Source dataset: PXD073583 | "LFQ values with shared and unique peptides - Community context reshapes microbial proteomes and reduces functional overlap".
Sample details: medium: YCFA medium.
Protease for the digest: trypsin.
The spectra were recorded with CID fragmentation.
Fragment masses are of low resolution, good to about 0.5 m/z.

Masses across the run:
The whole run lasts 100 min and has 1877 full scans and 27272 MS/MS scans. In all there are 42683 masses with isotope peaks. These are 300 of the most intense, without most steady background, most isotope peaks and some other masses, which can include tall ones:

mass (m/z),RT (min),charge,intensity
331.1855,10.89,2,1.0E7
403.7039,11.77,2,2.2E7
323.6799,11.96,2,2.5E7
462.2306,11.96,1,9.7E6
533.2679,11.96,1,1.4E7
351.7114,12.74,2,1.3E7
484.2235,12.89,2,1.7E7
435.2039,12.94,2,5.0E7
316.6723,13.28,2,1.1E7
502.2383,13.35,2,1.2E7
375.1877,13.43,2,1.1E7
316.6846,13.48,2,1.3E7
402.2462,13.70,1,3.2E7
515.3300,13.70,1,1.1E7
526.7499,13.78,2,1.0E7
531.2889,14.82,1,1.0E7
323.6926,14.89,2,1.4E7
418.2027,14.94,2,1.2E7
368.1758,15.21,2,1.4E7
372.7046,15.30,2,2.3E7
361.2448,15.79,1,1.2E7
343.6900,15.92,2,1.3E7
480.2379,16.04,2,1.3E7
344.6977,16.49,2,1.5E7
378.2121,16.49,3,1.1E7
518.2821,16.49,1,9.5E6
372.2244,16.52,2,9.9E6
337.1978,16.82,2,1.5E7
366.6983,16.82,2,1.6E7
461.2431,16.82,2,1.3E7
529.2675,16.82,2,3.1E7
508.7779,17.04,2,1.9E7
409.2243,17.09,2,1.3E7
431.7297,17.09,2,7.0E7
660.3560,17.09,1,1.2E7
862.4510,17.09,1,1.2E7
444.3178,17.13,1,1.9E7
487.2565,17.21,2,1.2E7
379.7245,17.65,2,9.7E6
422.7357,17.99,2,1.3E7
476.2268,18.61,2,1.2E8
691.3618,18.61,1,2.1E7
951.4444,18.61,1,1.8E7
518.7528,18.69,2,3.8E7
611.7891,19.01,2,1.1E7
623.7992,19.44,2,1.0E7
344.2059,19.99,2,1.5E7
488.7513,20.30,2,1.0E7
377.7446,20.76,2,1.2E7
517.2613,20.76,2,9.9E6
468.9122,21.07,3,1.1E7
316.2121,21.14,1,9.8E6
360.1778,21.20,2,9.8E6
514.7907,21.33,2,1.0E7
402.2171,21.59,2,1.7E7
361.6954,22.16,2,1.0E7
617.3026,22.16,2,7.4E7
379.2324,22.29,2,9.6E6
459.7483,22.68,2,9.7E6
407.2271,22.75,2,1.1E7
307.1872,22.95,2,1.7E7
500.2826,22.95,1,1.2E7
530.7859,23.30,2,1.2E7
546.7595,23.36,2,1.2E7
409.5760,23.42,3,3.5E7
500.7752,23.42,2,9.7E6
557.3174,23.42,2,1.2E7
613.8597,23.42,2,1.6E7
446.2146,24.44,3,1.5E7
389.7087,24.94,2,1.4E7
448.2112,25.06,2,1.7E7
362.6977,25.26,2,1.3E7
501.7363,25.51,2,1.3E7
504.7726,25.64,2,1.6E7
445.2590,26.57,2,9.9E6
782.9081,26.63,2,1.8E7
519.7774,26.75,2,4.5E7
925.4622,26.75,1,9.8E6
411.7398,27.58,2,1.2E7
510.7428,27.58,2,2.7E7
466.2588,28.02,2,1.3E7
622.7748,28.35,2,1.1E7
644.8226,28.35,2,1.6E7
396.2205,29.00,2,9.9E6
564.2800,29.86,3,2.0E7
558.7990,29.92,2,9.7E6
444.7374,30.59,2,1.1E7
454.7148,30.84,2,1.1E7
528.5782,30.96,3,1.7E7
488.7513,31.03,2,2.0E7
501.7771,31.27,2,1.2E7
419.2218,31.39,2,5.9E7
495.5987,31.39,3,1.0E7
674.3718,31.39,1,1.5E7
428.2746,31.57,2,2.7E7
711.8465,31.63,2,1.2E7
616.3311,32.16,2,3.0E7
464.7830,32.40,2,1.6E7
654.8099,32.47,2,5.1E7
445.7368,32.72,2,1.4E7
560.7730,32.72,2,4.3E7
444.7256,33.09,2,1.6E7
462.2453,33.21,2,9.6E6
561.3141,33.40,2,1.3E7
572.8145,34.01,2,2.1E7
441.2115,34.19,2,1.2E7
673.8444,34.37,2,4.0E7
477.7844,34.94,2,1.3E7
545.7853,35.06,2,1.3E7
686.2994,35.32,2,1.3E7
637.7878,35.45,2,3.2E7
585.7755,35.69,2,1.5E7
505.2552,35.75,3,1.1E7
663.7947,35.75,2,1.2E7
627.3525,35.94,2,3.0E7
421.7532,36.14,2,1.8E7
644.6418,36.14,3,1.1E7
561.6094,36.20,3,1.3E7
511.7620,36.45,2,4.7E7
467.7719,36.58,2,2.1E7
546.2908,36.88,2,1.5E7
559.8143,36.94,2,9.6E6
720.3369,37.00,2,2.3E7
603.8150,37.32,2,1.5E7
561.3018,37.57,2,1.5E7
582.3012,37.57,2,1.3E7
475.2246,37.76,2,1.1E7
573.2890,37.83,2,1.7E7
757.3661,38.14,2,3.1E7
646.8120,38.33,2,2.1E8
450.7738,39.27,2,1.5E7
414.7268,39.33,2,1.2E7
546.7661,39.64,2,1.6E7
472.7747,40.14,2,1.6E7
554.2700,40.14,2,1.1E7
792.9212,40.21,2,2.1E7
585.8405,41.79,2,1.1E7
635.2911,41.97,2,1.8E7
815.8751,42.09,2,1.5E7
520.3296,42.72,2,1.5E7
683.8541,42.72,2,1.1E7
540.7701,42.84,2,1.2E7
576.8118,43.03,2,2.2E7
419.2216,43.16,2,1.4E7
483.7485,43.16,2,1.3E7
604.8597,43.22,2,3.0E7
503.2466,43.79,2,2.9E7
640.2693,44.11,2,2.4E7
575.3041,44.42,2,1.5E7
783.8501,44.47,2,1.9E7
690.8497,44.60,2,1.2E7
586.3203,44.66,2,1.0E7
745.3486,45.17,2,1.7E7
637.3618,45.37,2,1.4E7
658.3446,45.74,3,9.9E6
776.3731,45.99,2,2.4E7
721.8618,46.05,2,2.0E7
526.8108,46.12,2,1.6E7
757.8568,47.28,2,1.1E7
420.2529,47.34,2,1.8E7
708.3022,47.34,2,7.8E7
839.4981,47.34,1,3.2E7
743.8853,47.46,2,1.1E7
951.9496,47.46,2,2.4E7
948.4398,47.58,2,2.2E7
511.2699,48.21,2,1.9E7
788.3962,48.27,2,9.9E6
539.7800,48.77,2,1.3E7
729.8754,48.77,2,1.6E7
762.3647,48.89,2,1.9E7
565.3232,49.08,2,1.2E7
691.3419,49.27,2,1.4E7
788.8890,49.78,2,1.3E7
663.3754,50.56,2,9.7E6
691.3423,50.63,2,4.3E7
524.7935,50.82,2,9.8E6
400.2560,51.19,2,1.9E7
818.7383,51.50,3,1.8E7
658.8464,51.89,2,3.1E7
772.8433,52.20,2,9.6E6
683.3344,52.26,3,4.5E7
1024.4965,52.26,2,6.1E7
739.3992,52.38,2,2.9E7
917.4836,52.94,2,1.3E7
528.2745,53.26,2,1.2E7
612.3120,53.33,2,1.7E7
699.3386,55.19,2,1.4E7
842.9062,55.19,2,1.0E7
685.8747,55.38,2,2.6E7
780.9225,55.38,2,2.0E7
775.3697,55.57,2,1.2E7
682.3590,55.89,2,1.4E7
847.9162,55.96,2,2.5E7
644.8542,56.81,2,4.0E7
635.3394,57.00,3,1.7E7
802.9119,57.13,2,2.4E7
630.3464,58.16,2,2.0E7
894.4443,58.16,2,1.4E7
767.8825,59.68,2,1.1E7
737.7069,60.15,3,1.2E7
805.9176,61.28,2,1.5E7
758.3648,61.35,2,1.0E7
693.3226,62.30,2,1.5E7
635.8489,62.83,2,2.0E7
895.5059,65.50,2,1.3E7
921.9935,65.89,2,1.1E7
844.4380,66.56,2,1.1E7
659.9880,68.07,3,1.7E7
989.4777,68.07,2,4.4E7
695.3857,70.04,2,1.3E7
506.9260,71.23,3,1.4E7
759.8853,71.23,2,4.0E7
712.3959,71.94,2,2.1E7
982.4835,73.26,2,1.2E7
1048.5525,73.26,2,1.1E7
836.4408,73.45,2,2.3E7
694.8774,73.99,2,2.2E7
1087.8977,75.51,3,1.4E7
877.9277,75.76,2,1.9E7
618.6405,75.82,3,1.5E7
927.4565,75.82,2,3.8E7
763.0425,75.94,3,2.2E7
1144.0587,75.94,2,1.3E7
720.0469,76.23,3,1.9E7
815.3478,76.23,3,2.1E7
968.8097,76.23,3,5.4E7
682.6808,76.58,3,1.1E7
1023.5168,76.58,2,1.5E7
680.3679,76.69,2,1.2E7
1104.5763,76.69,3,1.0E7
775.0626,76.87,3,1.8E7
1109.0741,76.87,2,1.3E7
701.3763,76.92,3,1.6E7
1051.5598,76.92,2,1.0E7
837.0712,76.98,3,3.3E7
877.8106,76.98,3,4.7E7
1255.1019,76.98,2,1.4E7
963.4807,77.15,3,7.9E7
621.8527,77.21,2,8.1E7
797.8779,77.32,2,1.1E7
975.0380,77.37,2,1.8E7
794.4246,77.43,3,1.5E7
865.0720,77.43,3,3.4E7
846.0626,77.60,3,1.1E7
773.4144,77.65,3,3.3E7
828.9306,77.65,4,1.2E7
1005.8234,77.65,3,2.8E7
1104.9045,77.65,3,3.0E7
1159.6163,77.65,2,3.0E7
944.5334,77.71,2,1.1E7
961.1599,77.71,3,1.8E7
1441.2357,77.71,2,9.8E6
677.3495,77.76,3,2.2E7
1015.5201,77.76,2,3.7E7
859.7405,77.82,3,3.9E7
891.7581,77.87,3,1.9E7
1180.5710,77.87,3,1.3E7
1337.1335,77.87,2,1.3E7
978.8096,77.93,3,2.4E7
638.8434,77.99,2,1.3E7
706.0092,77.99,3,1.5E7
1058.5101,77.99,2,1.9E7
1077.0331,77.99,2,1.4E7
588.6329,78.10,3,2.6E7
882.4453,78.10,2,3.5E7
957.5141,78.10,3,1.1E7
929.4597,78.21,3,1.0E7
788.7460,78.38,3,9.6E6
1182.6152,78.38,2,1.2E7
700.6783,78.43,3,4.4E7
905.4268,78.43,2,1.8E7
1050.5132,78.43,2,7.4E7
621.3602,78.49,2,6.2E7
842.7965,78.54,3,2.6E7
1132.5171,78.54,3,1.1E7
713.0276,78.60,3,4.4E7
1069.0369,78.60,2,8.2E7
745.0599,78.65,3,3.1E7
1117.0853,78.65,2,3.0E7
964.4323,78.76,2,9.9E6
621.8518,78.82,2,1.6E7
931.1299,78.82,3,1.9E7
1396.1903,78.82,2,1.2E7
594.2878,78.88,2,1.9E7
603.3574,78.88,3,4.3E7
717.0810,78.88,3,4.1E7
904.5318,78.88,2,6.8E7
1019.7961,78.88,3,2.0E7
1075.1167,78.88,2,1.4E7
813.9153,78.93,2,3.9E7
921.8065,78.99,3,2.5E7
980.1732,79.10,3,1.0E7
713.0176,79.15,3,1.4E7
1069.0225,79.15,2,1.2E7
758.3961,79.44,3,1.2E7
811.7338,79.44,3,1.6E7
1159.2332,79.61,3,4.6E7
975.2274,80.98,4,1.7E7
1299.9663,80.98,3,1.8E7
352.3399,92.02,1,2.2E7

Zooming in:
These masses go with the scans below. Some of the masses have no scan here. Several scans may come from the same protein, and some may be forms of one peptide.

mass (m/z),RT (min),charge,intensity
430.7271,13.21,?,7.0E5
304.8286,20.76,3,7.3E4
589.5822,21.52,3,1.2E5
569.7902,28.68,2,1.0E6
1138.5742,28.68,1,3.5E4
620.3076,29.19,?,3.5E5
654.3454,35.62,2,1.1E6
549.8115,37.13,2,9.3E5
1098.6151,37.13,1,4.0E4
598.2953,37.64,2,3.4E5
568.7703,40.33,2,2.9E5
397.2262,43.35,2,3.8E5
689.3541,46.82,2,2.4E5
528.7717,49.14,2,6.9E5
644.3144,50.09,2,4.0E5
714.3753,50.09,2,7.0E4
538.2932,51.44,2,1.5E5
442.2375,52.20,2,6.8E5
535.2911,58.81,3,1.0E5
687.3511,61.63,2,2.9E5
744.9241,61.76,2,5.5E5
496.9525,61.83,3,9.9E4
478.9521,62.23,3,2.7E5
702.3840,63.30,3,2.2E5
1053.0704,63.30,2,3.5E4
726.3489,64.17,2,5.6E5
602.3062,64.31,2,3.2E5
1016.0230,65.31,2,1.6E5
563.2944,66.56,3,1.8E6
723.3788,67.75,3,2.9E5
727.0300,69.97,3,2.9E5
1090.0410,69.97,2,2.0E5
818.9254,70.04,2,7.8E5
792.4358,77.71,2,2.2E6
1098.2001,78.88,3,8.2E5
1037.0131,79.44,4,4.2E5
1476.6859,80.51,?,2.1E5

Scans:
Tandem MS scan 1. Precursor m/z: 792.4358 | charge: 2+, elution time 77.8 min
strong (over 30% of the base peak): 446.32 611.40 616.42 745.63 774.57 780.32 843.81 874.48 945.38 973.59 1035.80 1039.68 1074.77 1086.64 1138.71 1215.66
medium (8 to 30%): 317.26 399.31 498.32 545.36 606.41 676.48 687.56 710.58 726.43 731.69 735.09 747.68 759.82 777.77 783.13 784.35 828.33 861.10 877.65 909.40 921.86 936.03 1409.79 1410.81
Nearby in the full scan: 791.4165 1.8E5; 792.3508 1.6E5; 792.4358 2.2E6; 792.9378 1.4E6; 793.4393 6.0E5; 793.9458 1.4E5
Proposed sequence: VIGVEIVEEAVEAAR
Probability: 99%
Other candidates: none found
Source protein: 23S rRNA (Uracil-5-)-methyltransferase RumA (SAMN02745229_03343, A0A1M6CH94, Butyrivibrio fibrisolvens)
Annotation: [(317.26, "y3+"), (446.32, "y4+"), (498.32, "b5+"), (545.36, "y5+"), (611.40, "b6+"), (616.42, "y6+"), (710.58, "b7+"), (745.63, "y7+"), (874.48, "y8+"), (973.59, "y9+"), (1039.68, "b10+"), (1086.64, "y10+"), (1138.71, "b11+"), (1215.66, "y11+"), (1409.79, "b14+"), (1410.81, "b14+ M+1")]

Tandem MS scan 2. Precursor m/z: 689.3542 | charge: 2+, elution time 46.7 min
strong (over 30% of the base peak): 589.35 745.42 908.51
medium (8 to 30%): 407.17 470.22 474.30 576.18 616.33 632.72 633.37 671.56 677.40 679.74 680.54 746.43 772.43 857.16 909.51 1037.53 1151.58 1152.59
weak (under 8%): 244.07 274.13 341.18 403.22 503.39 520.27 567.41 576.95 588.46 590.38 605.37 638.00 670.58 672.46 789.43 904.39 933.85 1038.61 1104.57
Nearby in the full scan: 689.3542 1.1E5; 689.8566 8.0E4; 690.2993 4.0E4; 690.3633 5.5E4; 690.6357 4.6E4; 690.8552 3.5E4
Proposed sequence: LLNEYGVDAEVR
Probability: 99%
Other candidates: none found
Source protein: ATP-dependent zinc metalloprotease FtsH (ftsH, A0A1M5ZZW6, Butyrivibrio fibrisolvens)
Annotation: [(274.13, "y2+"), (341.18, "b3+"), (403.22, "y3+"), (470.22, "b4+"), (474.30, "y4+"), (567.41, "y10-H2O++"), (576.18, "y10++"), (589.35, "y5+"), (590.38, "y5+ M+1"), (605.37, "a5+"), (616.33, "b5-NH3+"), (632.72, "y11++"), (633.37, "b5+"), (680.54, "prec-H2O++"), (745.42, "y7+"), (746.43, "y7+ M+1"), (772.43, "b7-NH3+"), (789.43, "b7+"), (904.39, "b8+"), (908.51, "y8+"), (909.51, "y8+ M+1"), (1037.53, "y9+"), (1038.61, "y9+ M+1"), (1104.57, "b10+"), (1151.58, "y10+"), (1152.59, "y10+ M+1")]

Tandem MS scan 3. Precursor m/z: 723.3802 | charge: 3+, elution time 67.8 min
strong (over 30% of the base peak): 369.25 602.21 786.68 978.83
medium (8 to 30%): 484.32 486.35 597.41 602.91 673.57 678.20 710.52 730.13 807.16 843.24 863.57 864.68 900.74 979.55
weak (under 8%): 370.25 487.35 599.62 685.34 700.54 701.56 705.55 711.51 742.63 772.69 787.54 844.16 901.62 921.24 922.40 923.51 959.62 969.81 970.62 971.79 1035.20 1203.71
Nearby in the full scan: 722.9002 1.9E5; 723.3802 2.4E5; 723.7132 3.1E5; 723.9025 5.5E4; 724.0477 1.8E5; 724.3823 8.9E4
Proposed sequence: VLDDIEERPDYIILDPPR
Probability: 99%
Other candidates: none found
Source protein: 23S rRNA (Uracil-5-)-methyltransferase RumA (SAMN02745229_03343, A0A1M6CH94, Butyrivibrio fibrisolvens)
Annotation: [(369.25, "y3+"), (370.25, "y3+ M+1"), (484.32, "y4+"), (597.41, "y5+"), (673.57, "b11++"), (678.20, "y11++"), (685.34, "b6+"), (710.52, "y6+"), (711.51, "y6+ M+1"), (730.13, "b12++"), (742.63, "y12++"), (786.68, "b13++"), (807.16, "y13++"), (843.24, "b14++"), (863.57, "y14++"), (900.74, "b15++"), (921.24, "y15++"), (970.62, "b8+"), (971.79, "b8+ M+1"), (978.83, "y16++"), (1035.20, "y17++")]

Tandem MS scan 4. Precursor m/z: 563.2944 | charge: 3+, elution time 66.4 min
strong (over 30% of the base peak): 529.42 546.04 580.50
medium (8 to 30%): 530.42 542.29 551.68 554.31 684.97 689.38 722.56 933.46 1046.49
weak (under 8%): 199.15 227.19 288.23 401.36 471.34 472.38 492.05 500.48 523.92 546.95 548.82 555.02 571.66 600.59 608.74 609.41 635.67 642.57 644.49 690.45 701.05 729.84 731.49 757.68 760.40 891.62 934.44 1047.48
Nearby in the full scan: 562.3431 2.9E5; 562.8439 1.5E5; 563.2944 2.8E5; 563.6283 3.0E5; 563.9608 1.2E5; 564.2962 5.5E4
Proposed sequence: EGRGEQFEILPEKR
Probability: 40%
Other candidates: anything else, 60%
Source protein: Uncharacterized protein (C4N25_08220, A0A329TI96, Faecalibacterium prausnitzii), if the peptide is right
Annotation: [(523.92, "b9++"), (529.42, "y4+"), (530.42, "y4+ M+1"), (580.50, "y9++ or b10++"), (642.57, "y5+"), (757.68, "b13++"), (933.46, "b8+"), (934.44, "b8+ M+1"), (1046.49, "b9+"), (1047.48, "b9+ M+1")]

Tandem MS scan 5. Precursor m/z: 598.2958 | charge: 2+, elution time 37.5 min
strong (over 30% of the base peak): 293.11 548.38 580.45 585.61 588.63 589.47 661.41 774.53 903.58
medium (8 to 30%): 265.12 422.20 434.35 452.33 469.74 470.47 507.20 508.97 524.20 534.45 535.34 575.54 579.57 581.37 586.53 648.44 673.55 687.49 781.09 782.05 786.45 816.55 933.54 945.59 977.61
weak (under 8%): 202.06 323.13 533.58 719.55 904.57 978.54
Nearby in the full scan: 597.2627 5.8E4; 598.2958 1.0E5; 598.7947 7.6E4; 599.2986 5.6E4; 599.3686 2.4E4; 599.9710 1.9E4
Proposed sequence: YEEILNTDAK
Probability: 99%
Other candidates: none found
Source protein: 1,4-alpha-glucan branching enzyme (SAMN02745229_00033, A0A1M5PM82, Butyrivibrio fibrisolvens)
Annotation: [(265.12, "a2+"), (293.11, "b2+"), (422.20, "b3+"), (434.35, "y4+"), (452.33, "y8++"), (535.34, "b4+"), (548.38, "y5+"), (589.47, "prec-H2O++"), (648.44, "b5+"), (661.41, "y6+"), (774.53, "y7+"), (903.58, "y8+"), (904.57, "y8+ M+1"), (978.54, "b8+")]

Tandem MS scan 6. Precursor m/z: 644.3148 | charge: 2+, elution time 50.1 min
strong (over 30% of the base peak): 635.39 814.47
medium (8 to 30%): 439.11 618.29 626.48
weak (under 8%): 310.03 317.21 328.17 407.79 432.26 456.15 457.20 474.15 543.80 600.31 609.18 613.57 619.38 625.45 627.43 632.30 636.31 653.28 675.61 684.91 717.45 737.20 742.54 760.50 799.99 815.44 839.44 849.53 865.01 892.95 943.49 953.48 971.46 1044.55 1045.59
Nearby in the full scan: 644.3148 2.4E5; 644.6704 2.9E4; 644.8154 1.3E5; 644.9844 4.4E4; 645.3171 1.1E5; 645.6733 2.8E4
Proposed sequence: QDTEPVWDGIK
Probability: 99%
Other candidates: none found
Source protein: 23S rRNA (Uracil-5-)-methyltransferase RumA (SAMN02745229_03343, A0A1M6CH94, Butyrivibrio fibrisolvens)
Annotation: [(328.17, "b3-NH3+"), (407.79, "y7++"), (432.26, "y4+"), (456.15, "b4-H2O+"), (474.15, "b4+"), (618.29, "y5+"), (619.38, "y5+ M+1"), (635.39, "prec-H2O++"), (814.47, "y7+"), (815.44, "y7+ M+1"), (839.44, "b7-NH3+"), (943.49, "y8+"), (953.48, "b8-H2O+"), (971.46, "b8+"), (1044.55, "y9+"), (1045.59, "y9+ M+1")]

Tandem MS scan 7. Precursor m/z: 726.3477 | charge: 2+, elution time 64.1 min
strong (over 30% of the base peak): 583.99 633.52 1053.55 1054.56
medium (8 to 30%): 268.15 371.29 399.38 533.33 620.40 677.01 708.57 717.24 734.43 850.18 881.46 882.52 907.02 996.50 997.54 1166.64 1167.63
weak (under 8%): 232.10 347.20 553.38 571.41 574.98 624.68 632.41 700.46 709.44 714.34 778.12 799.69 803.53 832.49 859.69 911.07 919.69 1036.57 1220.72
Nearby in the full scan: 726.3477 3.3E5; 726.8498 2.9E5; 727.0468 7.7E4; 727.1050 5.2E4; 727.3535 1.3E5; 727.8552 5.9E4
Proposed sequence: VSVIGDFNSWDGR
Probability: 99%
Other candidates: none found
Source protein: 1,4-alpha-glucan branching enzyme (SAMN02745229_00033, A0A1M5PM82, Butyrivibrio fibrisolvens)
Annotation: [(232.10, "y2+"), (268.15, "b3-H2O+"), (347.20, "y3+"), (371.29, "a4+"), (399.38, "b4+"), (533.33, "y4+"), (553.38, "b6-H2O+"), (571.41, "b6+"), (574.98, "y10-H2O++"), (583.99, "y10++"), (620.40, "y5+"), (633.52, "y11++"), (677.01, "y12++"), (700.46, "b7-H2O+"), (717.24, "prec-H2O++"), (734.43, "y6+"), (832.49, "b8+"), (881.46, "y7+"), (882.52, "y7+ M+1"), (919.69, "b9+"), (996.50, "y8+"), (997.54, "y8+ M+1"), (1036.57, "y9-NH3+"), (1053.55, "y9+"), (1054.56, "y9+ M+1"), (1166.64, "y10+"), (1167.63, "y10+ M+1"), (1220.72, "b11+")]

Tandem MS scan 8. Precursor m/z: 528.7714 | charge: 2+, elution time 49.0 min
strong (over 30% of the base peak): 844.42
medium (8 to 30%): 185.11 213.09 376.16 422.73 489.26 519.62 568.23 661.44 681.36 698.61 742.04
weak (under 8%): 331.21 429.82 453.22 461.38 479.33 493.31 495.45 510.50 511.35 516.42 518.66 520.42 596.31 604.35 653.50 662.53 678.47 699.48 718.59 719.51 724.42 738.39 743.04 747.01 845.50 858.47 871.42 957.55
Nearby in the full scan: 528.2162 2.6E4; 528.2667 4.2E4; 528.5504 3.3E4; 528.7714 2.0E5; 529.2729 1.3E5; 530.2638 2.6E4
Proposed sequence: VLYLDYDR
Probability: 99%
Other candidates: none found
Source protein: 1,4-alpha-glucan branching enzyme (SAMN02745229_00033, A0A1M5PM82, Butyrivibrio fibrisolvens)
Annotation: [(185.11, "a2+"), (213.09, "b2+"), (376.16, "b3+"), (422.73, "y6++"), (453.22, "y3+"), (461.38, "a4+"), (479.33, "y7++"), (489.26, "b4+"), (519.62, "prec-H2O++"), (568.23, "y4+"), (604.35, "b5+"), (681.36, "y5+"), (844.42, "y6+"), (845.50, "y6+ M+1"), (957.55, "y7+")]

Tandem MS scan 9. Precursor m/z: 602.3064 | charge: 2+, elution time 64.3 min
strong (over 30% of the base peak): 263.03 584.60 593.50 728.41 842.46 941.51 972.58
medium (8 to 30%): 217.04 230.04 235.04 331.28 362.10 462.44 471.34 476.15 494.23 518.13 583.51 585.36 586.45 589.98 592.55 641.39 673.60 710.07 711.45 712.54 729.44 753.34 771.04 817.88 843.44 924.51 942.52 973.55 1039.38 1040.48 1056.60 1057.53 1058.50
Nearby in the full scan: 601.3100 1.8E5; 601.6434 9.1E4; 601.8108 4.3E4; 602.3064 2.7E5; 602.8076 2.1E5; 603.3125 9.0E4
Proposed sequence: FDVNSFYAIK
Probability: 99%
Other candidates: none found
Source protein: 1,4-alpha-glucan branching enzyme (SAMN02745229_00033, A0A1M5PM82, Butyrivibrio fibrisolvens)
Annotation: [(235.04, "a2+"), (263.03, "b2+"), (331.28, "y3+"), (362.10, "b3+"), (462.44, "y8-H2O++"), (471.34, "y8++"), (476.15, "b4+"), (494.23, "y4+"), (593.50, "prec-H2O++"), (641.39, "y5+"), (728.41, "y6+"), (729.44, "y6+ M+1"), (842.46, "y7+"), (843.44, "y7+ M+1"), (924.51, "y8-NH3+"), (941.51, "y8+"), (942.52, "y8+ M+1"), (1040.48, "b9-NH3+"), (1056.60, "y9+"), (1057.53, "b9+"), (1058.50, "b9+ M+1")]

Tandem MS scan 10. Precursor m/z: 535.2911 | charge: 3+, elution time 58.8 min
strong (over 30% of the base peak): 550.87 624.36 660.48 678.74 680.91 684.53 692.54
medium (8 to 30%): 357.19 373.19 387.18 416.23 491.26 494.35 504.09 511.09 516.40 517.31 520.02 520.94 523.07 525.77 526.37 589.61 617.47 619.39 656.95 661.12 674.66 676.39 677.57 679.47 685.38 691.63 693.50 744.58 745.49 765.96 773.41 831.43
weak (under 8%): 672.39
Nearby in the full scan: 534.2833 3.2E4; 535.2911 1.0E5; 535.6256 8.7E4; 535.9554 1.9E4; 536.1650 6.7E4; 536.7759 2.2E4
Proposed sequence: GGEIFLRPDPYALR
Probability: 95%
Other candidates: none found
Source protein: 1,4-alpha-glucan branching enzyme (SAMN02745229_00033, A0A1M5PM82, Butyrivibrio fibrisolvens)
Annotation: [(357.19, "b4+"), (387.18, "b7++"), (416.23, "y7++"), (494.35, "y8++"), (504.09, "b5+"), (550.87, "y9++"), (617.47, "b6+"), (619.39, "y5+"), (624.36, "y10++"), (680.91, "y11++"), (773.41, "b7+"), (831.43, "y7+")]

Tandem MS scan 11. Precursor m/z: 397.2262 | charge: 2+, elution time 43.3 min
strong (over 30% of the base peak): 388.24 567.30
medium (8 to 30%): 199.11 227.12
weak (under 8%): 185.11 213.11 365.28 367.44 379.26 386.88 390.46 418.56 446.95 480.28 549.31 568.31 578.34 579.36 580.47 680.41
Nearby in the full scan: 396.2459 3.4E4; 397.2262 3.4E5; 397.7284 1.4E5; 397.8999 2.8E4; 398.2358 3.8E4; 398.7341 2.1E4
Proposed sequence: LLSDAFK
Probability: 90%
Other candidates: none found
Source protein: 23S rRNA (Uracil-5-)-methyltransferase RumA (SAMN02745229_03343, A0A1M6CH94, Butyrivibrio fibrisolvens)
Annotation: [(199.11, "a2+"), (227.12, "b2+"), (365.28, "y3+"), (388.24, "prec-H2O++"), (567.30, "y5+"), (568.31, "y5+ M+1"), (680.41, "y6+")]

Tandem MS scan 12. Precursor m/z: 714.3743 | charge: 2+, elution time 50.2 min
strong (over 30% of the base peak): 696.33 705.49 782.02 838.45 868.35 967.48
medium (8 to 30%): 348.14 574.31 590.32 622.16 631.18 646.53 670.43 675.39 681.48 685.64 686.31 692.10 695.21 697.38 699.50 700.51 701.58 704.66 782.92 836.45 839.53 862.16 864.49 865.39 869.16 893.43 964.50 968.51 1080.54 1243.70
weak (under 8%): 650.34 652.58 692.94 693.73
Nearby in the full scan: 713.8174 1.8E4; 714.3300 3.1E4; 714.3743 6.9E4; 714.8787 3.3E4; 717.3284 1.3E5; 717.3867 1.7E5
Proposed sequence: IAYIEYTGDGVVK
Probability: 99%
Other candidates: none found
Source protein: DNA-directed RNA polymerase subunit alpha (rpoA, A0A1M5ZS54, Butyrivibrio fibrisolvens)
Annotation: [(348.14, "b3+"), (574.31, "y6+"), (590.32, "b5+"), (675.39, "y7+"), (705.49, "prec-H2O++"), (836.45, "b7-H2O+"), (838.45, "y8+"), (839.53, "y8+ M+1"), (893.43, "b8-H2O+"), (967.48, "y9+"), (968.51, "y9+ M+1"), (1080.54, "y10+"), (1243.70, "y11+")]

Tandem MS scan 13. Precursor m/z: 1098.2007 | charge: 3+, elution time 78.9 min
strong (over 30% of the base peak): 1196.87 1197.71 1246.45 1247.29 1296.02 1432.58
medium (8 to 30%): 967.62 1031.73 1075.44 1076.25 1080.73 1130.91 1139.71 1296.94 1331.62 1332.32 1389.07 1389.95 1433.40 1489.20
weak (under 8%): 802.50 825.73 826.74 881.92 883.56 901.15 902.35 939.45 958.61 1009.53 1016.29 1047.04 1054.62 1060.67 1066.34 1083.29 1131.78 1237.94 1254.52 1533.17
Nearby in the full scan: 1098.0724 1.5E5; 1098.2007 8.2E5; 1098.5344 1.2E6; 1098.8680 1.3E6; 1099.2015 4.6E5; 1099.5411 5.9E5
Proposed sequence: NDSLSDAVVDQGTDIIYGQDHFTEELLGLK
Probability: 90%
Other candidates: none found
Source protein: 23S rRNA (Uracil-5-)-methyltransferase RumA (SAMN02745229_03343, A0A1M6CH94, Butyrivibrio fibrisolvens)
Annotation: [(802.50, "b8+"), (883.56, "b9-H2O+"), (902.35, "y8+"), (1075.44, "y19++"), (1196.87, "y21++"), (1246.45, "y22++ or b23++"), (1296.02, "y23++"), (1331.62, "y24++"), (1389.07, "y25++"), (1432.58, "y26++ or b26++")]

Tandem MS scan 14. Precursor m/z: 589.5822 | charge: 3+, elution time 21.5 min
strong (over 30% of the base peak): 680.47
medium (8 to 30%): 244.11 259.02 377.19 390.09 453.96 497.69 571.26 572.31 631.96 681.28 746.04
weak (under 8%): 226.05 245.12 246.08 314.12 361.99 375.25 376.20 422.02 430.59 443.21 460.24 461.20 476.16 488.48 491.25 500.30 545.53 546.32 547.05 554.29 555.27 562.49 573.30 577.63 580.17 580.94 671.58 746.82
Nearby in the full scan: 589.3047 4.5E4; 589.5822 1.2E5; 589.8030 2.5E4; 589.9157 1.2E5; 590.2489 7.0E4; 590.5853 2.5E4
Proposed sequence: EM(ox)MPGDDDQKESNVR
Probability: 95%
Other candidates: none found
Source protein: 1,4-alpha-glucan branching enzyme (SAMN02745229_00033, A0A1M5PM82, Butyrivibrio fibrisolvens)
Annotation: [(259.02, "b2-H2O+"), (390.09, "b3-H2O+"), (453.96, "y12+++ or b8++"), (497.69, "y13+++"), (631.96, "y11++"), (680.47, "y12++"), (746.04, "y13++")]

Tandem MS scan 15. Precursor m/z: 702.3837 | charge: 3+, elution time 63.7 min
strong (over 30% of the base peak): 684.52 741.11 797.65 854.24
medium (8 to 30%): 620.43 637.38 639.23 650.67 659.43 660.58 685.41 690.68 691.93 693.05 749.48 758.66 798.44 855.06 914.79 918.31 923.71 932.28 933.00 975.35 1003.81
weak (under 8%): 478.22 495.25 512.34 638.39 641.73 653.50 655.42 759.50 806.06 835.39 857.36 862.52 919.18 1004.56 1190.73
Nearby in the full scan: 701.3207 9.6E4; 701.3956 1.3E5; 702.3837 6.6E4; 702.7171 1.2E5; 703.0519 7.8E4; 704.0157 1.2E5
Proposed sequence: VGNQILIQTFRPDYAEIK
Probability: 99%
Other candidates: none found
Source protein: 1,4-alpha-glucan branching enzyme (SAMN02745229_00033, A0A1M5PM82, Butyrivibrio fibrisolvens)
Annotation: [(495.25, "b5-NH3+"), (512.34, "b5+"), (620.43, "y10++"), (650.67, "y16+++"), (684.52, "y11++ or b12++"), (741.11, "y12++"), (797.65, "y13++"), (835.39, "y7+"), (854.24, "y14++"), (918.31, "y15++"), (923.71, "b16++"), (975.35, "y16++"), (1003.81, "y17++")]

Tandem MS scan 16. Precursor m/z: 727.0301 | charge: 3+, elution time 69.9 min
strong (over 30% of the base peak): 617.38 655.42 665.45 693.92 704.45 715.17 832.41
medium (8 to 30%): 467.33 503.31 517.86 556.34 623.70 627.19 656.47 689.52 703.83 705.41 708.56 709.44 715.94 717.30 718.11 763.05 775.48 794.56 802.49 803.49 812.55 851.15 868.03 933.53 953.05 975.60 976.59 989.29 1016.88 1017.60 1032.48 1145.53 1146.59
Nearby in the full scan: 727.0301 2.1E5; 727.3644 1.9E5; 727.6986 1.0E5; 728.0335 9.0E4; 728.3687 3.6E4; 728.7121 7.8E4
Proposed sequence: IAEEIVFDDITTGASNDIQK
Probability: 99%
Other candidates: none found
Source protein: ATP-dependent zinc metalloprotease FtsH (ftsH, A0A1M5ZZW6, Butyrivibrio fibrisolvens)
Annotation: [(467.33, "y9++"), (503.31, "y4+"), (517.86, "y10++"), (556.34, "b5+"), (617.38, "y5+"), (655.42, "b6+"), (665.45, "b12-H2O++"), (689.52, "y13++"), (693.92, "b13-H2O++"), (704.45, "y6+"), (705.41, "y6+ M+1"), (763.05, "y14++"), (775.48, "y7+"), (802.49, "b7+"), (812.55, "y15++"), (832.41, "y8+"), (933.53, "y9+"), (953.05, "b18++"), (1032.48, "b9+"), (1145.53, "b10+"), (1146.59, "b10+ M+1")]

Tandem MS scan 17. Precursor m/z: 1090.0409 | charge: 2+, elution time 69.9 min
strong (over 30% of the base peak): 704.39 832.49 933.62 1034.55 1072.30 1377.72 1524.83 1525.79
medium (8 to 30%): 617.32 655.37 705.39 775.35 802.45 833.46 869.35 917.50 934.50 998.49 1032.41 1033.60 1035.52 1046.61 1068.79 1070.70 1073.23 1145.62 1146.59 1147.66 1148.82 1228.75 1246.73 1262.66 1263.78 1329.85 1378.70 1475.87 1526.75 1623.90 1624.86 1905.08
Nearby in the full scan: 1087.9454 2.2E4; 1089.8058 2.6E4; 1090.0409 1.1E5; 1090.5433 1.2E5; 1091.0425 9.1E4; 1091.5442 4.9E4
Same neutral mass as scan 16, in a different charge state and at about the same time. Shared peaks include that scan's b6+, b7+, b9+, b10+, y5+, y6+, y7+ and y8+.
Proposed sequence: IAEEIVFDDITTGASNDIQK
Probability: 99%
Other candidates: none found
Source protein: ATP-dependent zinc metalloprotease FtsH (ftsH, A0A1M5ZZW6, Butyrivibrio fibrisolvens)
Annotation: [(617.32, "y5+"), (655.37, "b6+"), (704.39, "y6+"), (705.39, "y6+ M+1"), (775.35, "y7+"), (802.45, "b7+"), (832.49, "y8+"), (833.46, "y8+ M+1"), (869.35, "y16++"), (917.50, "b8+"), (933.62, "y9+ or y17++"), (1032.41, "b9+"), (1033.60, "b9+ M+1"), (1034.55, "y10+"), (1035.52, "y10+ M+1"), (1145.62, "b10+"), (1146.59, "b10+ M+1"), (1147.66, "y11+"), (1148.82, "y11+ M+1"), (1228.75, "b11-H2O+"), (1246.73, "b11+"), (1262.66, "y12+"), (1263.78, "y12+ M+1"), (1329.85, "b12-H2O+"), (1377.72, "y13+"), (1378.70, "y13+ M+1"), (1475.87, "b14+"), (1524.83, "y14+"), (1525.79, "y14+ M+1"), (1623.90, "y15+"), (1624.86, "y15+ M+1"), (1905.08, "b18+")]

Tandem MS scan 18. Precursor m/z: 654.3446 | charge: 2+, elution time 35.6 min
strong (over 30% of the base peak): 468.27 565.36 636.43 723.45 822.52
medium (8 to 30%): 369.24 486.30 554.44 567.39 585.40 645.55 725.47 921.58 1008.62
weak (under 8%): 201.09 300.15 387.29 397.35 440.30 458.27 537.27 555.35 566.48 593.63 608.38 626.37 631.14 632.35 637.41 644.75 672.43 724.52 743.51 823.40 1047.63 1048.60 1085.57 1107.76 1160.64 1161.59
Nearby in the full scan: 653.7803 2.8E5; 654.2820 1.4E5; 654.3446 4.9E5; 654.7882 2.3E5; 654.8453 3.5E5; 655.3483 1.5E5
Proposed sequence: AEVSVVSAPASYK
Probability: 99%
Other candidates: none found
Source protein: 1,4-alpha-glucan branching enzyme (SAMN02745229_00033, A0A1M5PM82, Butyrivibrio fibrisolvens)
Annotation: [(201.09, "b2+"), (300.15, "b3+"), (369.24, "b4-H2O+"), (387.29, "b4+"), (397.35, "y3+"), (458.27, "a5+"), (468.27, "y4+"), (486.30, "b5+"), (554.44, "y11++"), (565.36, "y5+"), (566.48, "y5+ M+1"), (567.39, "b6-H2O+"), (585.40, "b6+"), (636.43, "y6+"), (637.41, "y6+ M+1"), (645.55, "prec-H2O++"), (672.43, "b7+"), (723.45, "y7+"), (724.52, "y7+ M+1"), (725.47, "b8-H2O+"), (743.51, "b8+"), (822.52, "y8+"), (823.40, "y8+ M+1"), (921.58, "y9+"), (1008.62, "y10+"), (1107.76, "y11+"), (1161.59, "b12+")]

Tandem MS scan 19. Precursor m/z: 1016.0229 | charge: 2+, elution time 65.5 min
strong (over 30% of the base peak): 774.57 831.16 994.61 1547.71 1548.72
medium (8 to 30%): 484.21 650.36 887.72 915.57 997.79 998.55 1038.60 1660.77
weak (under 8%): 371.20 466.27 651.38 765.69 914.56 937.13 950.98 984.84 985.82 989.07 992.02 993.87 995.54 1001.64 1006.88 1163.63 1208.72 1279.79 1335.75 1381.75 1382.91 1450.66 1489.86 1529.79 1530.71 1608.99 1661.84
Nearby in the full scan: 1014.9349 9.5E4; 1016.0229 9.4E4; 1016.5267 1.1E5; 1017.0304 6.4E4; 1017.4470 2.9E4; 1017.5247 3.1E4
Proposed sequence: SAVILPN(deam)GDNATGAVNIEFK
Probability: 85%
Other candidates: anything else, 15%
Source protein: ATP-dependent zinc metalloprotease FtsH (ftsH, A0A1M5ZZW6, Butyrivibrio fibrisolvens)
Annotation: [(371.20, "b4+"), (466.27, "b5-H2O+"), (484.21, "b5+"), (650.36, "y5+"), (651.38, "y5+ M+1"), (774.57, "y15++"), (831.16, "y16++"), (887.72, "y17++"), (937.13, "y18++"), (1163.63, "y11+"), (1335.75, "y13+"), (1381.75, "b15+"), (1382.91, "b15+ M+1"), (1450.66, "y14+"), (1529.79, "y15-H2O+"), (1547.71, "y15+"), (1548.72, "y15+ M+1"), (1608.99, "b17+"), (1660.77, "y16+"), (1661.84, "y16+ M+1")]

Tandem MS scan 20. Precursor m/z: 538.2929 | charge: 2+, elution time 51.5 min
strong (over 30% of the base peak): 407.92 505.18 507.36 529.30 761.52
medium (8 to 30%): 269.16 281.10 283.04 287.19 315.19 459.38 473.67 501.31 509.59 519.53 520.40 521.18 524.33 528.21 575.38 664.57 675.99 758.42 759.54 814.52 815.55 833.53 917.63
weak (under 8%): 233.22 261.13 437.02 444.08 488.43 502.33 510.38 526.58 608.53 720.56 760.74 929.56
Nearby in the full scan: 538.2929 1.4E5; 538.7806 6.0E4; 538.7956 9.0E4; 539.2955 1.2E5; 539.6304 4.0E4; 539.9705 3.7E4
Proposed sequence: GTGVWSEVLK
Probability: 90%
Other candidates: none found
Source protein: Protein translocase subunit SecY (secY, A0A1M5ZSD6, Butyrivibrio fibrisolvens)
Annotation: [(287.19, "a4+"), (315.19, "b4+"), (459.38, "y8++"), (488.43, "y4+"), (501.31, "b5+"), (502.33, "b5+ M+1"), (529.30, "prec-H2O++"), (575.38, "y5+"), (761.52, "y6+"), (917.63, "y8+"), (929.56, "b9+")]

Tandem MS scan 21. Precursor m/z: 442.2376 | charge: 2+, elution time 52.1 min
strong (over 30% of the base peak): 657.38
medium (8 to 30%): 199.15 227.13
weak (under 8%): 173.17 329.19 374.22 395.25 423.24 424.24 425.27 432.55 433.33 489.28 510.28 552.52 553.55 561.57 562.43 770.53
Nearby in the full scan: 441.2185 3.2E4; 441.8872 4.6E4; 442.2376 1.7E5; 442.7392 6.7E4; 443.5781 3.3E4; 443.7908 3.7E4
Proposed sequence: LIFDYGR
Probability: 99%
Other candidates: none found
Source protein: 1,4-alpha-glucan branching enzyme (SAMN02745229_00033, A0A1M5PM82, Butyrivibrio fibrisolvens)
Annotation: [(199.15, "a2+"), (227.13, "b2+"), (329.19, "y5++"), (374.22, "b3+"), (395.25, "y3+"), (489.28, "b4+"), (510.28, "y4+"), (657.38, "y5+")]

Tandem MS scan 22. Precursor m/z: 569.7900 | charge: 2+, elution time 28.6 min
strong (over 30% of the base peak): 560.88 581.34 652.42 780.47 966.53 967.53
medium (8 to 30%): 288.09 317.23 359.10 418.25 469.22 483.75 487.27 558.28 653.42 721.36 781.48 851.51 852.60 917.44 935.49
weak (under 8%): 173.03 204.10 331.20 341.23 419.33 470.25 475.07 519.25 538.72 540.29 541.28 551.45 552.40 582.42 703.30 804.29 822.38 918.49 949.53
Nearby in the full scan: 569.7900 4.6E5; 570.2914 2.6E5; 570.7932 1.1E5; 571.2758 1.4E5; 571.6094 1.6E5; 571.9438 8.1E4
Proposed sequence: TADAQAYTIGK
Probability: 99%
Other candidates: none found
Source protein: ATP-dependent zinc metalloprotease FtsH (ftsH, A0A1M5ZZW6, Butyrivibrio fibrisolvens)
Annotation: [(173.03, "b2+"), (204.10, "y2+"), (288.09, "b3+"), (317.23, "y3+"), (331.20, "a4+"), (341.23, "b4-H2O+"), (359.10, "b4+"), (418.25, "y4+"), (419.33, "y4+ M+1"), (469.22, "b5-H2O+"), (483.75, "y9++"), (487.27, "b5+"), (519.25, "y10++"), (540.29, "b6-H2O+"), (558.28, "b6+"), (560.88, "prec-H2O++"), (581.34, "y5+"), (582.42, "y5+ M+1"), (652.42, "y6+"), (653.42, "y6+ M+1"), (703.30, "b7-H2O+"), (721.36, "b7+"), (780.47, "y7+"), (781.48, "y7+ M+1"), (804.29, "b8-H2O+"), (822.38, "b8+"), (851.51, "y8+"), (852.60, "y8+ M+1"), (917.44, "b9-H2O+"), (935.49, "b9+"), (949.53, "y9-NH3+"), (966.53, "y9+"), (967.53, "y9+ M+1")]

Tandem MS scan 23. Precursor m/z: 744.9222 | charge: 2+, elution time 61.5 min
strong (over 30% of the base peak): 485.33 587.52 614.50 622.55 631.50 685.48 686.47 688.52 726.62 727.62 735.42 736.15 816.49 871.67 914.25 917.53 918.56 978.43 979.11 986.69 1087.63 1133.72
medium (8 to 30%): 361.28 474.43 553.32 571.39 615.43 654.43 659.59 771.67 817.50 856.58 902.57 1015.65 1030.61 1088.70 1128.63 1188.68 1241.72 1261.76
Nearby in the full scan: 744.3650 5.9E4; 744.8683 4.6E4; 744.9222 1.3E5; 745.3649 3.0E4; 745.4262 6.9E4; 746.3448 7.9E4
Proposed sequence: INQFDQGVLLITK
Probability: 99%
Other candidates: none found
Source protein: 1,4-alpha-glucan branching enzyme (SAMN02745229_00033, A0A1M5PM82, Butyrivibrio fibrisolvens)
Annotation: [(361.28, "y3+"), (474.43, "y4+"), (485.33, "b4-H2O+"), (587.52, "y5+"), (631.50, "y11++"), (688.52, "y12++"), (736.15, "prec-H2O++"), (871.67, "y8+"), (902.57, "b8+"), (986.69, "y9+"), (1015.65, "b9+"), (1128.63, "b10+"), (1133.72, "y10+"), (1241.72, "b11+"), (1261.76, "y11+")]

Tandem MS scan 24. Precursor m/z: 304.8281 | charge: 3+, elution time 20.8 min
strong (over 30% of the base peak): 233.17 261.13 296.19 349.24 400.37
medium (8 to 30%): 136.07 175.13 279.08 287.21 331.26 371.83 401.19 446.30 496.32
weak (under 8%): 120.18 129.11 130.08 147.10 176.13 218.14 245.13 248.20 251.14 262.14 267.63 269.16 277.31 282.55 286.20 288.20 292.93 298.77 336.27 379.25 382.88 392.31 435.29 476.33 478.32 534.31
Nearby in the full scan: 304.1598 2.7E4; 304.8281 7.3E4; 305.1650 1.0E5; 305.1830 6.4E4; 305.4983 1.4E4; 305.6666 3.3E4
Proposed sequence: LGAHVMER
Probability: 90%
Other candidates: none found
Source protein: 1,4-alpha-glucan branching enzyme (SAMN02745229_00033, A0A1M5PM82, Butyrivibrio fibrisolvens)
Annotation: [(175.13, "y1+"), (218.14, "y3++"), (267.63, "y4++"), (286.20, "y2-H2O+"), (287.21, "y2-NH3+"), (296.19, "b6-H2O++"), (336.27, "y5++"), (371.83, "y6++"), (379.25, "b4+"), (400.37, "y7++"), (435.29, "y3+"), (478.32, "b5+"), (534.31, "y4+")]

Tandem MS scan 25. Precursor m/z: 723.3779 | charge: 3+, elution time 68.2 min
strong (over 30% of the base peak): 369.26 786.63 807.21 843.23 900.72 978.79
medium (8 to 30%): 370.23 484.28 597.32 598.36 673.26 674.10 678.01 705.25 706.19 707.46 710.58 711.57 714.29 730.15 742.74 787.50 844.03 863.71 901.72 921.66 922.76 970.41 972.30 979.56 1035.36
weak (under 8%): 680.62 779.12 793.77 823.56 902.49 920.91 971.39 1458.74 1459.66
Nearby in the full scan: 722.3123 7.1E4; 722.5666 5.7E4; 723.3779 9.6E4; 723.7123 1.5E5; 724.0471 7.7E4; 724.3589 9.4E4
The same precursor as scan 3 and at about the same time. Recurring here: scan 3's y6+, y11++, y12++, y13++, y14++, y15++, y16++ and y17++.
Proposed sequence: VLDDIEERPDYIILDPPR
Probability: 99%
Other candidates: none found
Source protein: 23S rRNA (Uracil-5-)-methyltransferase RumA (SAMN02745229_03343, A0A1M6CH94, Butyrivibrio fibrisolvens)
Annotation: [(369.26, "y3+"), (370.23, "y3+ M+1"), (484.28, "y4+"), (597.32, "y5+"), (598.36, "y5+ M+1"), (673.26, "b11++"), (678.01, "y11++"), (710.58, "y6+"), (711.57, "y6+ M+1"), (730.15, "b12++"), (742.74, "y12++"), (786.63, "b13++"), (807.21, "y13++"), (823.56, "y7+"), (843.23, "b14++"), (863.71, "y14++"), (900.72, "b15++"), (920.91, "y15++"), (970.41, "b8+"), (971.39, "b8+ M+1"), (978.79, "y16++"), (1035.36, "y17++"), (1458.74, "b12+"), (1459.66, "b12+ M+1")]

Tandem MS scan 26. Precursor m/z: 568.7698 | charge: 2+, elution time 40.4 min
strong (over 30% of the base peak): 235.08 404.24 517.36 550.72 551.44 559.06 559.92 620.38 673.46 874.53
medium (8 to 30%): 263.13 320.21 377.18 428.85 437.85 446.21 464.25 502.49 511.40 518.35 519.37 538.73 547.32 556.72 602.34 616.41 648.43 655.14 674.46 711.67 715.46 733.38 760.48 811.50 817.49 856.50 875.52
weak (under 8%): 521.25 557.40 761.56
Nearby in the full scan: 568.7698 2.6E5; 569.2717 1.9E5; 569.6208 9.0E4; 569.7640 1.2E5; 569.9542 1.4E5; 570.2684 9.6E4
Proposed sequence: DFGGSGVINDR
Probability: 99%
Other candidates: none found
Source protein: 1,4-alpha-glucan branching enzyme (SAMN02745229_00033, A0A1M5PM82, Butyrivibrio fibrisolvens)
Annotation: [(235.08, "a2+"), (263.13, "b2+"), (320.21, "b3+"), (377.18, "b4+"), (404.24, "y3+"), (437.85, "y9++"), (446.21, "b5-H2O+"), (464.25, "b5+"), (511.40, "y10++"), (517.36, "y4+"), (518.35, "y4+ M+1"), (521.25, "b6+"), (559.92, "prec-H2O++"), (602.34, "b7-H2O+"), (616.41, "y5+"), (620.38, "b7+"), (673.46, "y6+"), (674.46, "y6+ M+1"), (715.46, "b8-H2O+"), (733.38, "b8+"), (760.48, "y7+"), (761.56, "y7+ M+1"), (817.49, "y8+"), (856.50, "y9-H2O+"), (874.53, "y9+"), (875.52, "y9+ M+1")]

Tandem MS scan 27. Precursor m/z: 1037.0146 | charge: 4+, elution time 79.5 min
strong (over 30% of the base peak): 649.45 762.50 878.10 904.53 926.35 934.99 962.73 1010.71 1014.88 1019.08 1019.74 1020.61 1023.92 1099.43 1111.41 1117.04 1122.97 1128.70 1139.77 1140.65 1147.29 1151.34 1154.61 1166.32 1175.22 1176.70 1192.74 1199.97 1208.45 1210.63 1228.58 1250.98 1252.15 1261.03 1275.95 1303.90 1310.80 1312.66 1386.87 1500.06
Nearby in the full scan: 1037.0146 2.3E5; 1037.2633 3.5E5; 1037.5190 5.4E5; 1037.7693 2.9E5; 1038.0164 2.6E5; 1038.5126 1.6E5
Proposed sequence: NKPLGDDVDLSQIAQTTAGFTGADLENLLNEAAINAAMDK
Probability: 90%
Other candidates: none found
Source protein: ATP-dependent zinc metalloprotease FtsH (ftsH, A0A1M5ZZW6, Butyrivibrio fibrisolvens)
Annotation: [(649.45, "y6+"), (762.50, "y7+"), (904.53, "y9+"), (1111.41, "y21++"), (1139.77, "y22++"), (1151.34, "b23++"), (1154.61, "b11+"), (1175.22, "y23++"), (1386.87, "b27++"), (1500.06, "b29++")]

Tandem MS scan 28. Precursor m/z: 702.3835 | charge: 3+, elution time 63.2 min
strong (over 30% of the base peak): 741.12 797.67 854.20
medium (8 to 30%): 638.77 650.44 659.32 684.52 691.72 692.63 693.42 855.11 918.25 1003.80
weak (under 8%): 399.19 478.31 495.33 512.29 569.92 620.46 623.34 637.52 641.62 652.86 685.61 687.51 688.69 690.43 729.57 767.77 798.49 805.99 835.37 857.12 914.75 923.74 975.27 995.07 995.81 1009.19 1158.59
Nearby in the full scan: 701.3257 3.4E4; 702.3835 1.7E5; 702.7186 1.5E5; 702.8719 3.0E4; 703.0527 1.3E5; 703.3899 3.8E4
The same precursor as scan 15 and at about the same time. Recurring here: scan 15's y10++, y12++, y13++, y14++, y15++, y16++, y16+++ and y17++.
Proposed sequence: VGNQILIQTFRPDYAEIK
Probability: 99%
Other candidates: none found
Source protein: 1,4-alpha-glucan branching enzyme (SAMN02745229_00033, A0A1M5PM82, Butyrivibrio fibrisolvens)
Annotation: [(399.19, "b4+"), (495.33, "b5-NH3+"), (512.29, "b5+"), (620.46, "y10++"), (623.34, "y5+"), (650.44, "y16+++"), (684.52, "y11++ or b12++"), (741.12, "y12++"), (797.67, "y13++"), (835.37, "y7+"), (854.20, "y14++"), (918.25, "y15++"), (923.74, "b16++"), (975.27, "y16++"), (1003.80, "y17++")]

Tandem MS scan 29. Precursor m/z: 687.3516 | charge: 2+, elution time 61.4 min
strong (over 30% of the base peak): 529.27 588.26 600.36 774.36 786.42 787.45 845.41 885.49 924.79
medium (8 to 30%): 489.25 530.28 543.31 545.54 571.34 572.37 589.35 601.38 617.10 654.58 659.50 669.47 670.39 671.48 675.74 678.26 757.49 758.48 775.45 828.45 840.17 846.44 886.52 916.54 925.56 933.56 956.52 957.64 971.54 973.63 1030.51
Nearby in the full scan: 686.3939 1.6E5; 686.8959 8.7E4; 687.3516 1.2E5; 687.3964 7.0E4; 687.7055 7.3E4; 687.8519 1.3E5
Proposed sequence: GVNFAVWAPDAAR
Probability: 90%
Other candidates: none found
Source protein: 1,4-alpha-glucan branching enzyme (SAMN02745229_00033, A0A1M5PM82, Butyrivibrio fibrisolvens)
Annotation: [(489.25, "b5+"), (529.27, "y5+"), (530.28, "y5+ M+1"), (571.34, "b6-NH3+"), (572.37, "b6-NH3+ M+1"), (588.26, "b6+"), (589.35, "b6+ M+1"), (600.36, "y6+"), (601.38, "y6+ M+1"), (678.26, "prec-H2O++"), (774.36, "b7+"), (775.45, "b7+ M+1"), (786.42, "y7+"), (787.45, "y7+ M+1"), (828.45, "b8-NH3+"), (845.41, "b8+"), (846.44, "b8+ M+1"), (885.49, "y8+"), (886.52, "y8+ M+1"), (956.52, "y9+"), (957.64, "y9+ M+1")]

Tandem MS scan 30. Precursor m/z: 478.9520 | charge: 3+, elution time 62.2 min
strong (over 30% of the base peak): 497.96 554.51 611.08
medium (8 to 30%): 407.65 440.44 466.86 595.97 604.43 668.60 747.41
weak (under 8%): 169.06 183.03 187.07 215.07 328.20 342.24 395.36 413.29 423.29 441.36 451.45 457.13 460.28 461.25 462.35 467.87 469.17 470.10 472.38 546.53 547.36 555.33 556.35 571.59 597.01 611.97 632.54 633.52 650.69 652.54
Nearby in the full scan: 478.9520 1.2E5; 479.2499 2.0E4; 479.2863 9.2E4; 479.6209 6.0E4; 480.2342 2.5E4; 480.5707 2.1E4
Proposed sequence: VDILDPAILRPGR
Probability: 90%
Other candidates: none found
Source protein: ATP-dependent zinc metalloprotease FtsH (ftsH, A0A1M5ZZW6, Butyrivibrio fibrisolvens)
Annotation: [(215.07, "b2+"), (328.20, "b3+"), (407.65, "y11+++"), (413.29, "a4+"), (423.29, "b4-H2O+"), (440.44, "y8++"), (466.86, "b9-H2O++"), (497.96, "y9++"), (554.51, "y10++"), (556.35, "b5+"), (611.08, "y11++"), (668.60, "y12++")]

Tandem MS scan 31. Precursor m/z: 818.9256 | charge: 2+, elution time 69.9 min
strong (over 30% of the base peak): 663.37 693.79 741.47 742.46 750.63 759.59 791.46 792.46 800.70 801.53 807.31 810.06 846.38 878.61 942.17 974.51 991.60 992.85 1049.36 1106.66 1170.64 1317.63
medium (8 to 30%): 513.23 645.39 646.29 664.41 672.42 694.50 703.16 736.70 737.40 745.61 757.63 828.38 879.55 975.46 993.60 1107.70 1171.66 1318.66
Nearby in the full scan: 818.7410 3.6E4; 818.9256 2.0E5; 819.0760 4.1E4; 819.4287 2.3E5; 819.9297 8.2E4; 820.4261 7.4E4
Proposed sequence: NESSIDLSKPVFSLT
Probability: 99%
Other candidates: none found
Source protein: ATP-dependent zinc metalloprotease FtsH (ftsH, A0A1M5ZZW6, Butyrivibrio fibrisolvens)
Annotation: [(513.23, "b5-H2O+"), (645.39, "y6-H2O+"), (646.29, "b6+"), (663.37, "y6+"), (664.41, "y6+ M+1"), (703.16, "b13++"), (759.59, "b14++"), (791.46, "y7+"), (810.06, "prec-H2O++"), (828.38, "b8-H2O+"), (846.38, "b8+"), (878.61, "y8+"), (879.55, "y8+ M+1"), (974.51, "b9+"), (975.46, "b9+ M+1"), (991.60, "y9+"), (1106.66, "y10+"), (1107.70, "y10+ M+1"), (1170.64, "b11+"), (1171.66, "b11+ M+1"), (1317.63, "b12+"), (1318.66, "b12+ M+1")]

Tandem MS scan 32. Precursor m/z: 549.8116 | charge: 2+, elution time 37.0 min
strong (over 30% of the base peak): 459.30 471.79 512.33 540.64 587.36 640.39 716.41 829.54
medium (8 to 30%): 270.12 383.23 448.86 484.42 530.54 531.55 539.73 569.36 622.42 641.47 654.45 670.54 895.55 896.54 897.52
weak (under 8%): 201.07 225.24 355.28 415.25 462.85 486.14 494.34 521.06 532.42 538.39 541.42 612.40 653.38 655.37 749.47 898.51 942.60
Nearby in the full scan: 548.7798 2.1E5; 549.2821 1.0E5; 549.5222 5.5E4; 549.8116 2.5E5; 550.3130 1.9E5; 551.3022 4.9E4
Proposed sequence: GVLLEGAPGTGK
Probability: 99%
Other candidates: none found
Source protein: ATP-dependent zinc metalloprotease FtsH (ftsH, A0A1M5ZZW6, Butyrivibrio fibrisolvens)
Annotation: [(270.12, "b3+"), (355.28, "a4+"), (383.23, "b4+"), (415.25, "y9++"), (459.30, "y5+"), (462.85, "y10-H2O++"), (471.79, "y10++"), (484.42, "a5+"), (494.34, "b5-H2O+"), (512.33, "b5+"), (540.64, "prec-H2O++"), (569.36, "b6+"), (587.36, "y7+"), (612.40, "a7+"), (622.42, "b7-H2O+"), (640.39, "b7+"), (641.47, "b7+ M+1"), (716.41, "y8+"), (829.54, "y9+"), (895.55, "b10+"), (942.60, "y10+")]

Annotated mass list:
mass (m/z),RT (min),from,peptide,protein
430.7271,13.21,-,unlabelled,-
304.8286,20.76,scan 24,LGAHVMER,"1,4-alpha-glucan branching enzyme (A0A1M5PM82)"
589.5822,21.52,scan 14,EM(ox)MPGDDDQKESNVR,"1,4-alpha-glucan branching enzyme (A0A1M5PM82)"
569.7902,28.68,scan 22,TADAQAYTIGK,ftsH
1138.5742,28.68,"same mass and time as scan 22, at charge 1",TADAQAYTIGK,ftsH
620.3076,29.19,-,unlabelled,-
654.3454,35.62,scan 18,AEVSVVSAPASYK,"1,4-alpha-glucan branching enzyme (A0A1M5PM82)"
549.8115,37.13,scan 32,GVLLEGAPGTGK,ftsH
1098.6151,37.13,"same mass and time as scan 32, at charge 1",GVLLEGAPGTGK,ftsH
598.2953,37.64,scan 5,YEEILNTDAK,"1,4-alpha-glucan branching enzyme (A0A1M5PM82)"
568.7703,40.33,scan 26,DFGGSGVINDR,"1,4-alpha-glucan branching enzyme (A0A1M5PM82)"
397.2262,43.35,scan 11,LLSDAFK,23S rRNA (Uracil-5-)-methyltransferase RumA (A0A1M6CH94)
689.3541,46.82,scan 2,LLNEYGVDAEVR,ftsH
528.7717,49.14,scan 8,VLYLDYDR,"1,4-alpha-glucan branching enzyme (A0A1M5PM82)"
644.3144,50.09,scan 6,QDTEPVWDGIK,23S rRNA (Uracil-5-)-methyltransferase RumA (A0A1M6CH94)
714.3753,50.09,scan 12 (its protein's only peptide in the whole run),IAYIEYTGDGVVK,rpoA (rests on one peptide)
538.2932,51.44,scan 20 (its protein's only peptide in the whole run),GTGVWSEVLK,secY (rests on one peptide)
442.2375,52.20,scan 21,LIFDYGR,"1,4-alpha-glucan branching enzyme (A0A1M5PM82)"
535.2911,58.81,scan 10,GGEIFLRPDPYALR,"1,4-alpha-glucan branching enzyme (A0A1M5PM82)"
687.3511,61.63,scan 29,GVNFAVWAPDAAR,"1,4-alpha-glucan branching enzyme (A0A1M5PM82)"
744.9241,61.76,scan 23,INQFDQGVLLITK,"1,4-alpha-glucan branching enzyme (A0A1M5PM82)"
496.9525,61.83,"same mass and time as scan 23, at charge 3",INQFDQGVLLITK,"1,4-alpha-glucan branching enzyme (A0A1M5PM82)"
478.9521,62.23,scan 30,VDILDPAILRPGR,ftsH
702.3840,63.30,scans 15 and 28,VGNQILIQTFRPDYAEIK,"1,4-alpha-glucan branching enzyme (A0A1M5PM82)"
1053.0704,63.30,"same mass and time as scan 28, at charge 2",VGNQILIQTFRPDYAEIK,"1,4-alpha-glucan branching enzyme (A0A1M5PM82)"
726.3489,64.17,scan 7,VSVIGDFNSWDGR,"1,4-alpha-glucan branching enzyme (A0A1M5PM82)"
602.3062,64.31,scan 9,FDVNSFYAIK,"1,4-alpha-glucan branching enzyme (A0A1M5PM82)"
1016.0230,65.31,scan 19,SAVILPN(deam)GDNATGAVNIEFK,ftsH
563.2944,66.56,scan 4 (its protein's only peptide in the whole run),EGRGEQFEILPEKR (only a guess),"Uncharacterized protein (A0A329TI96), if the peptide is right (rests on one peptide)"
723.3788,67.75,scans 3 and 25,VLDDIEERPDYIILDPPR,23S rRNA (Uracil-5-)-methyltransferase RumA (A0A1M6CH94)
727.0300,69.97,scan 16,IAEEIVFDDITTGASNDIQK,ftsH
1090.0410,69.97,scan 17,IAEEIVFDDITTGASNDIQK,ftsH
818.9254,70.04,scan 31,NESSIDLSKPVFSLT,ftsH
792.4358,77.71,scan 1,VIGVEIVEEAVEAAR,23S rRNA (Uracil-5-)-methyltransferase RumA (A0A1M6CH94)
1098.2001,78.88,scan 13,NDSLSDAVVDQGTDIIYGQDHFTEELLGLK,23S rRNA (Uracil-5-)-methyltransferase RumA (A0A1M6CH94)
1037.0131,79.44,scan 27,NKPLGDDVDLSQIAQTTAGFTGADLENLLNEAAINAAMDK,ftsH
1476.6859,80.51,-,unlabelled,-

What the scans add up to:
- Scans 1, 3, 6, 11, 13 and 25: 5 peptides of 23S rRNA (Uracil-5-)-methyltransferase RumA (SAMN02745229_03343, A0A1M6CH94, Butyrivibrio fibrisolvens). These scans cover residues 151-157, 159-169, 307-336, 399-413 and 434-451 of its 520 residues.
- Scans 2, 16, 17, 19, 22, 27, 30, 31 and 32: 8 peptides of ATP-dependent zinc metalloprotease FtsH (ftsH, A0A1M5ZZW6, Butyrivibrio fibrisolvens). These scans cover residues 34-44, 56-75, 95-106, 205-216, 318-330, 355-394, 493-512 and 613-627 of its 627 residues.
- Scans 5, 7, 8, 9, 10, 14, 15, 18, 21, 23, 24, 26, 28 and 29: 13 peptides of 1,4-alpha-glucan branching enzyme (SAMN02745229_00033, A0A1M5PM82, Butyrivibrio fibrisolvens). These scans cover residues 34-51, 127-134, 139-164, 198-211, 217-229, 305-314, 378-384, 415-422, 451-463, 541-555 and 661-681 of its 855 residues.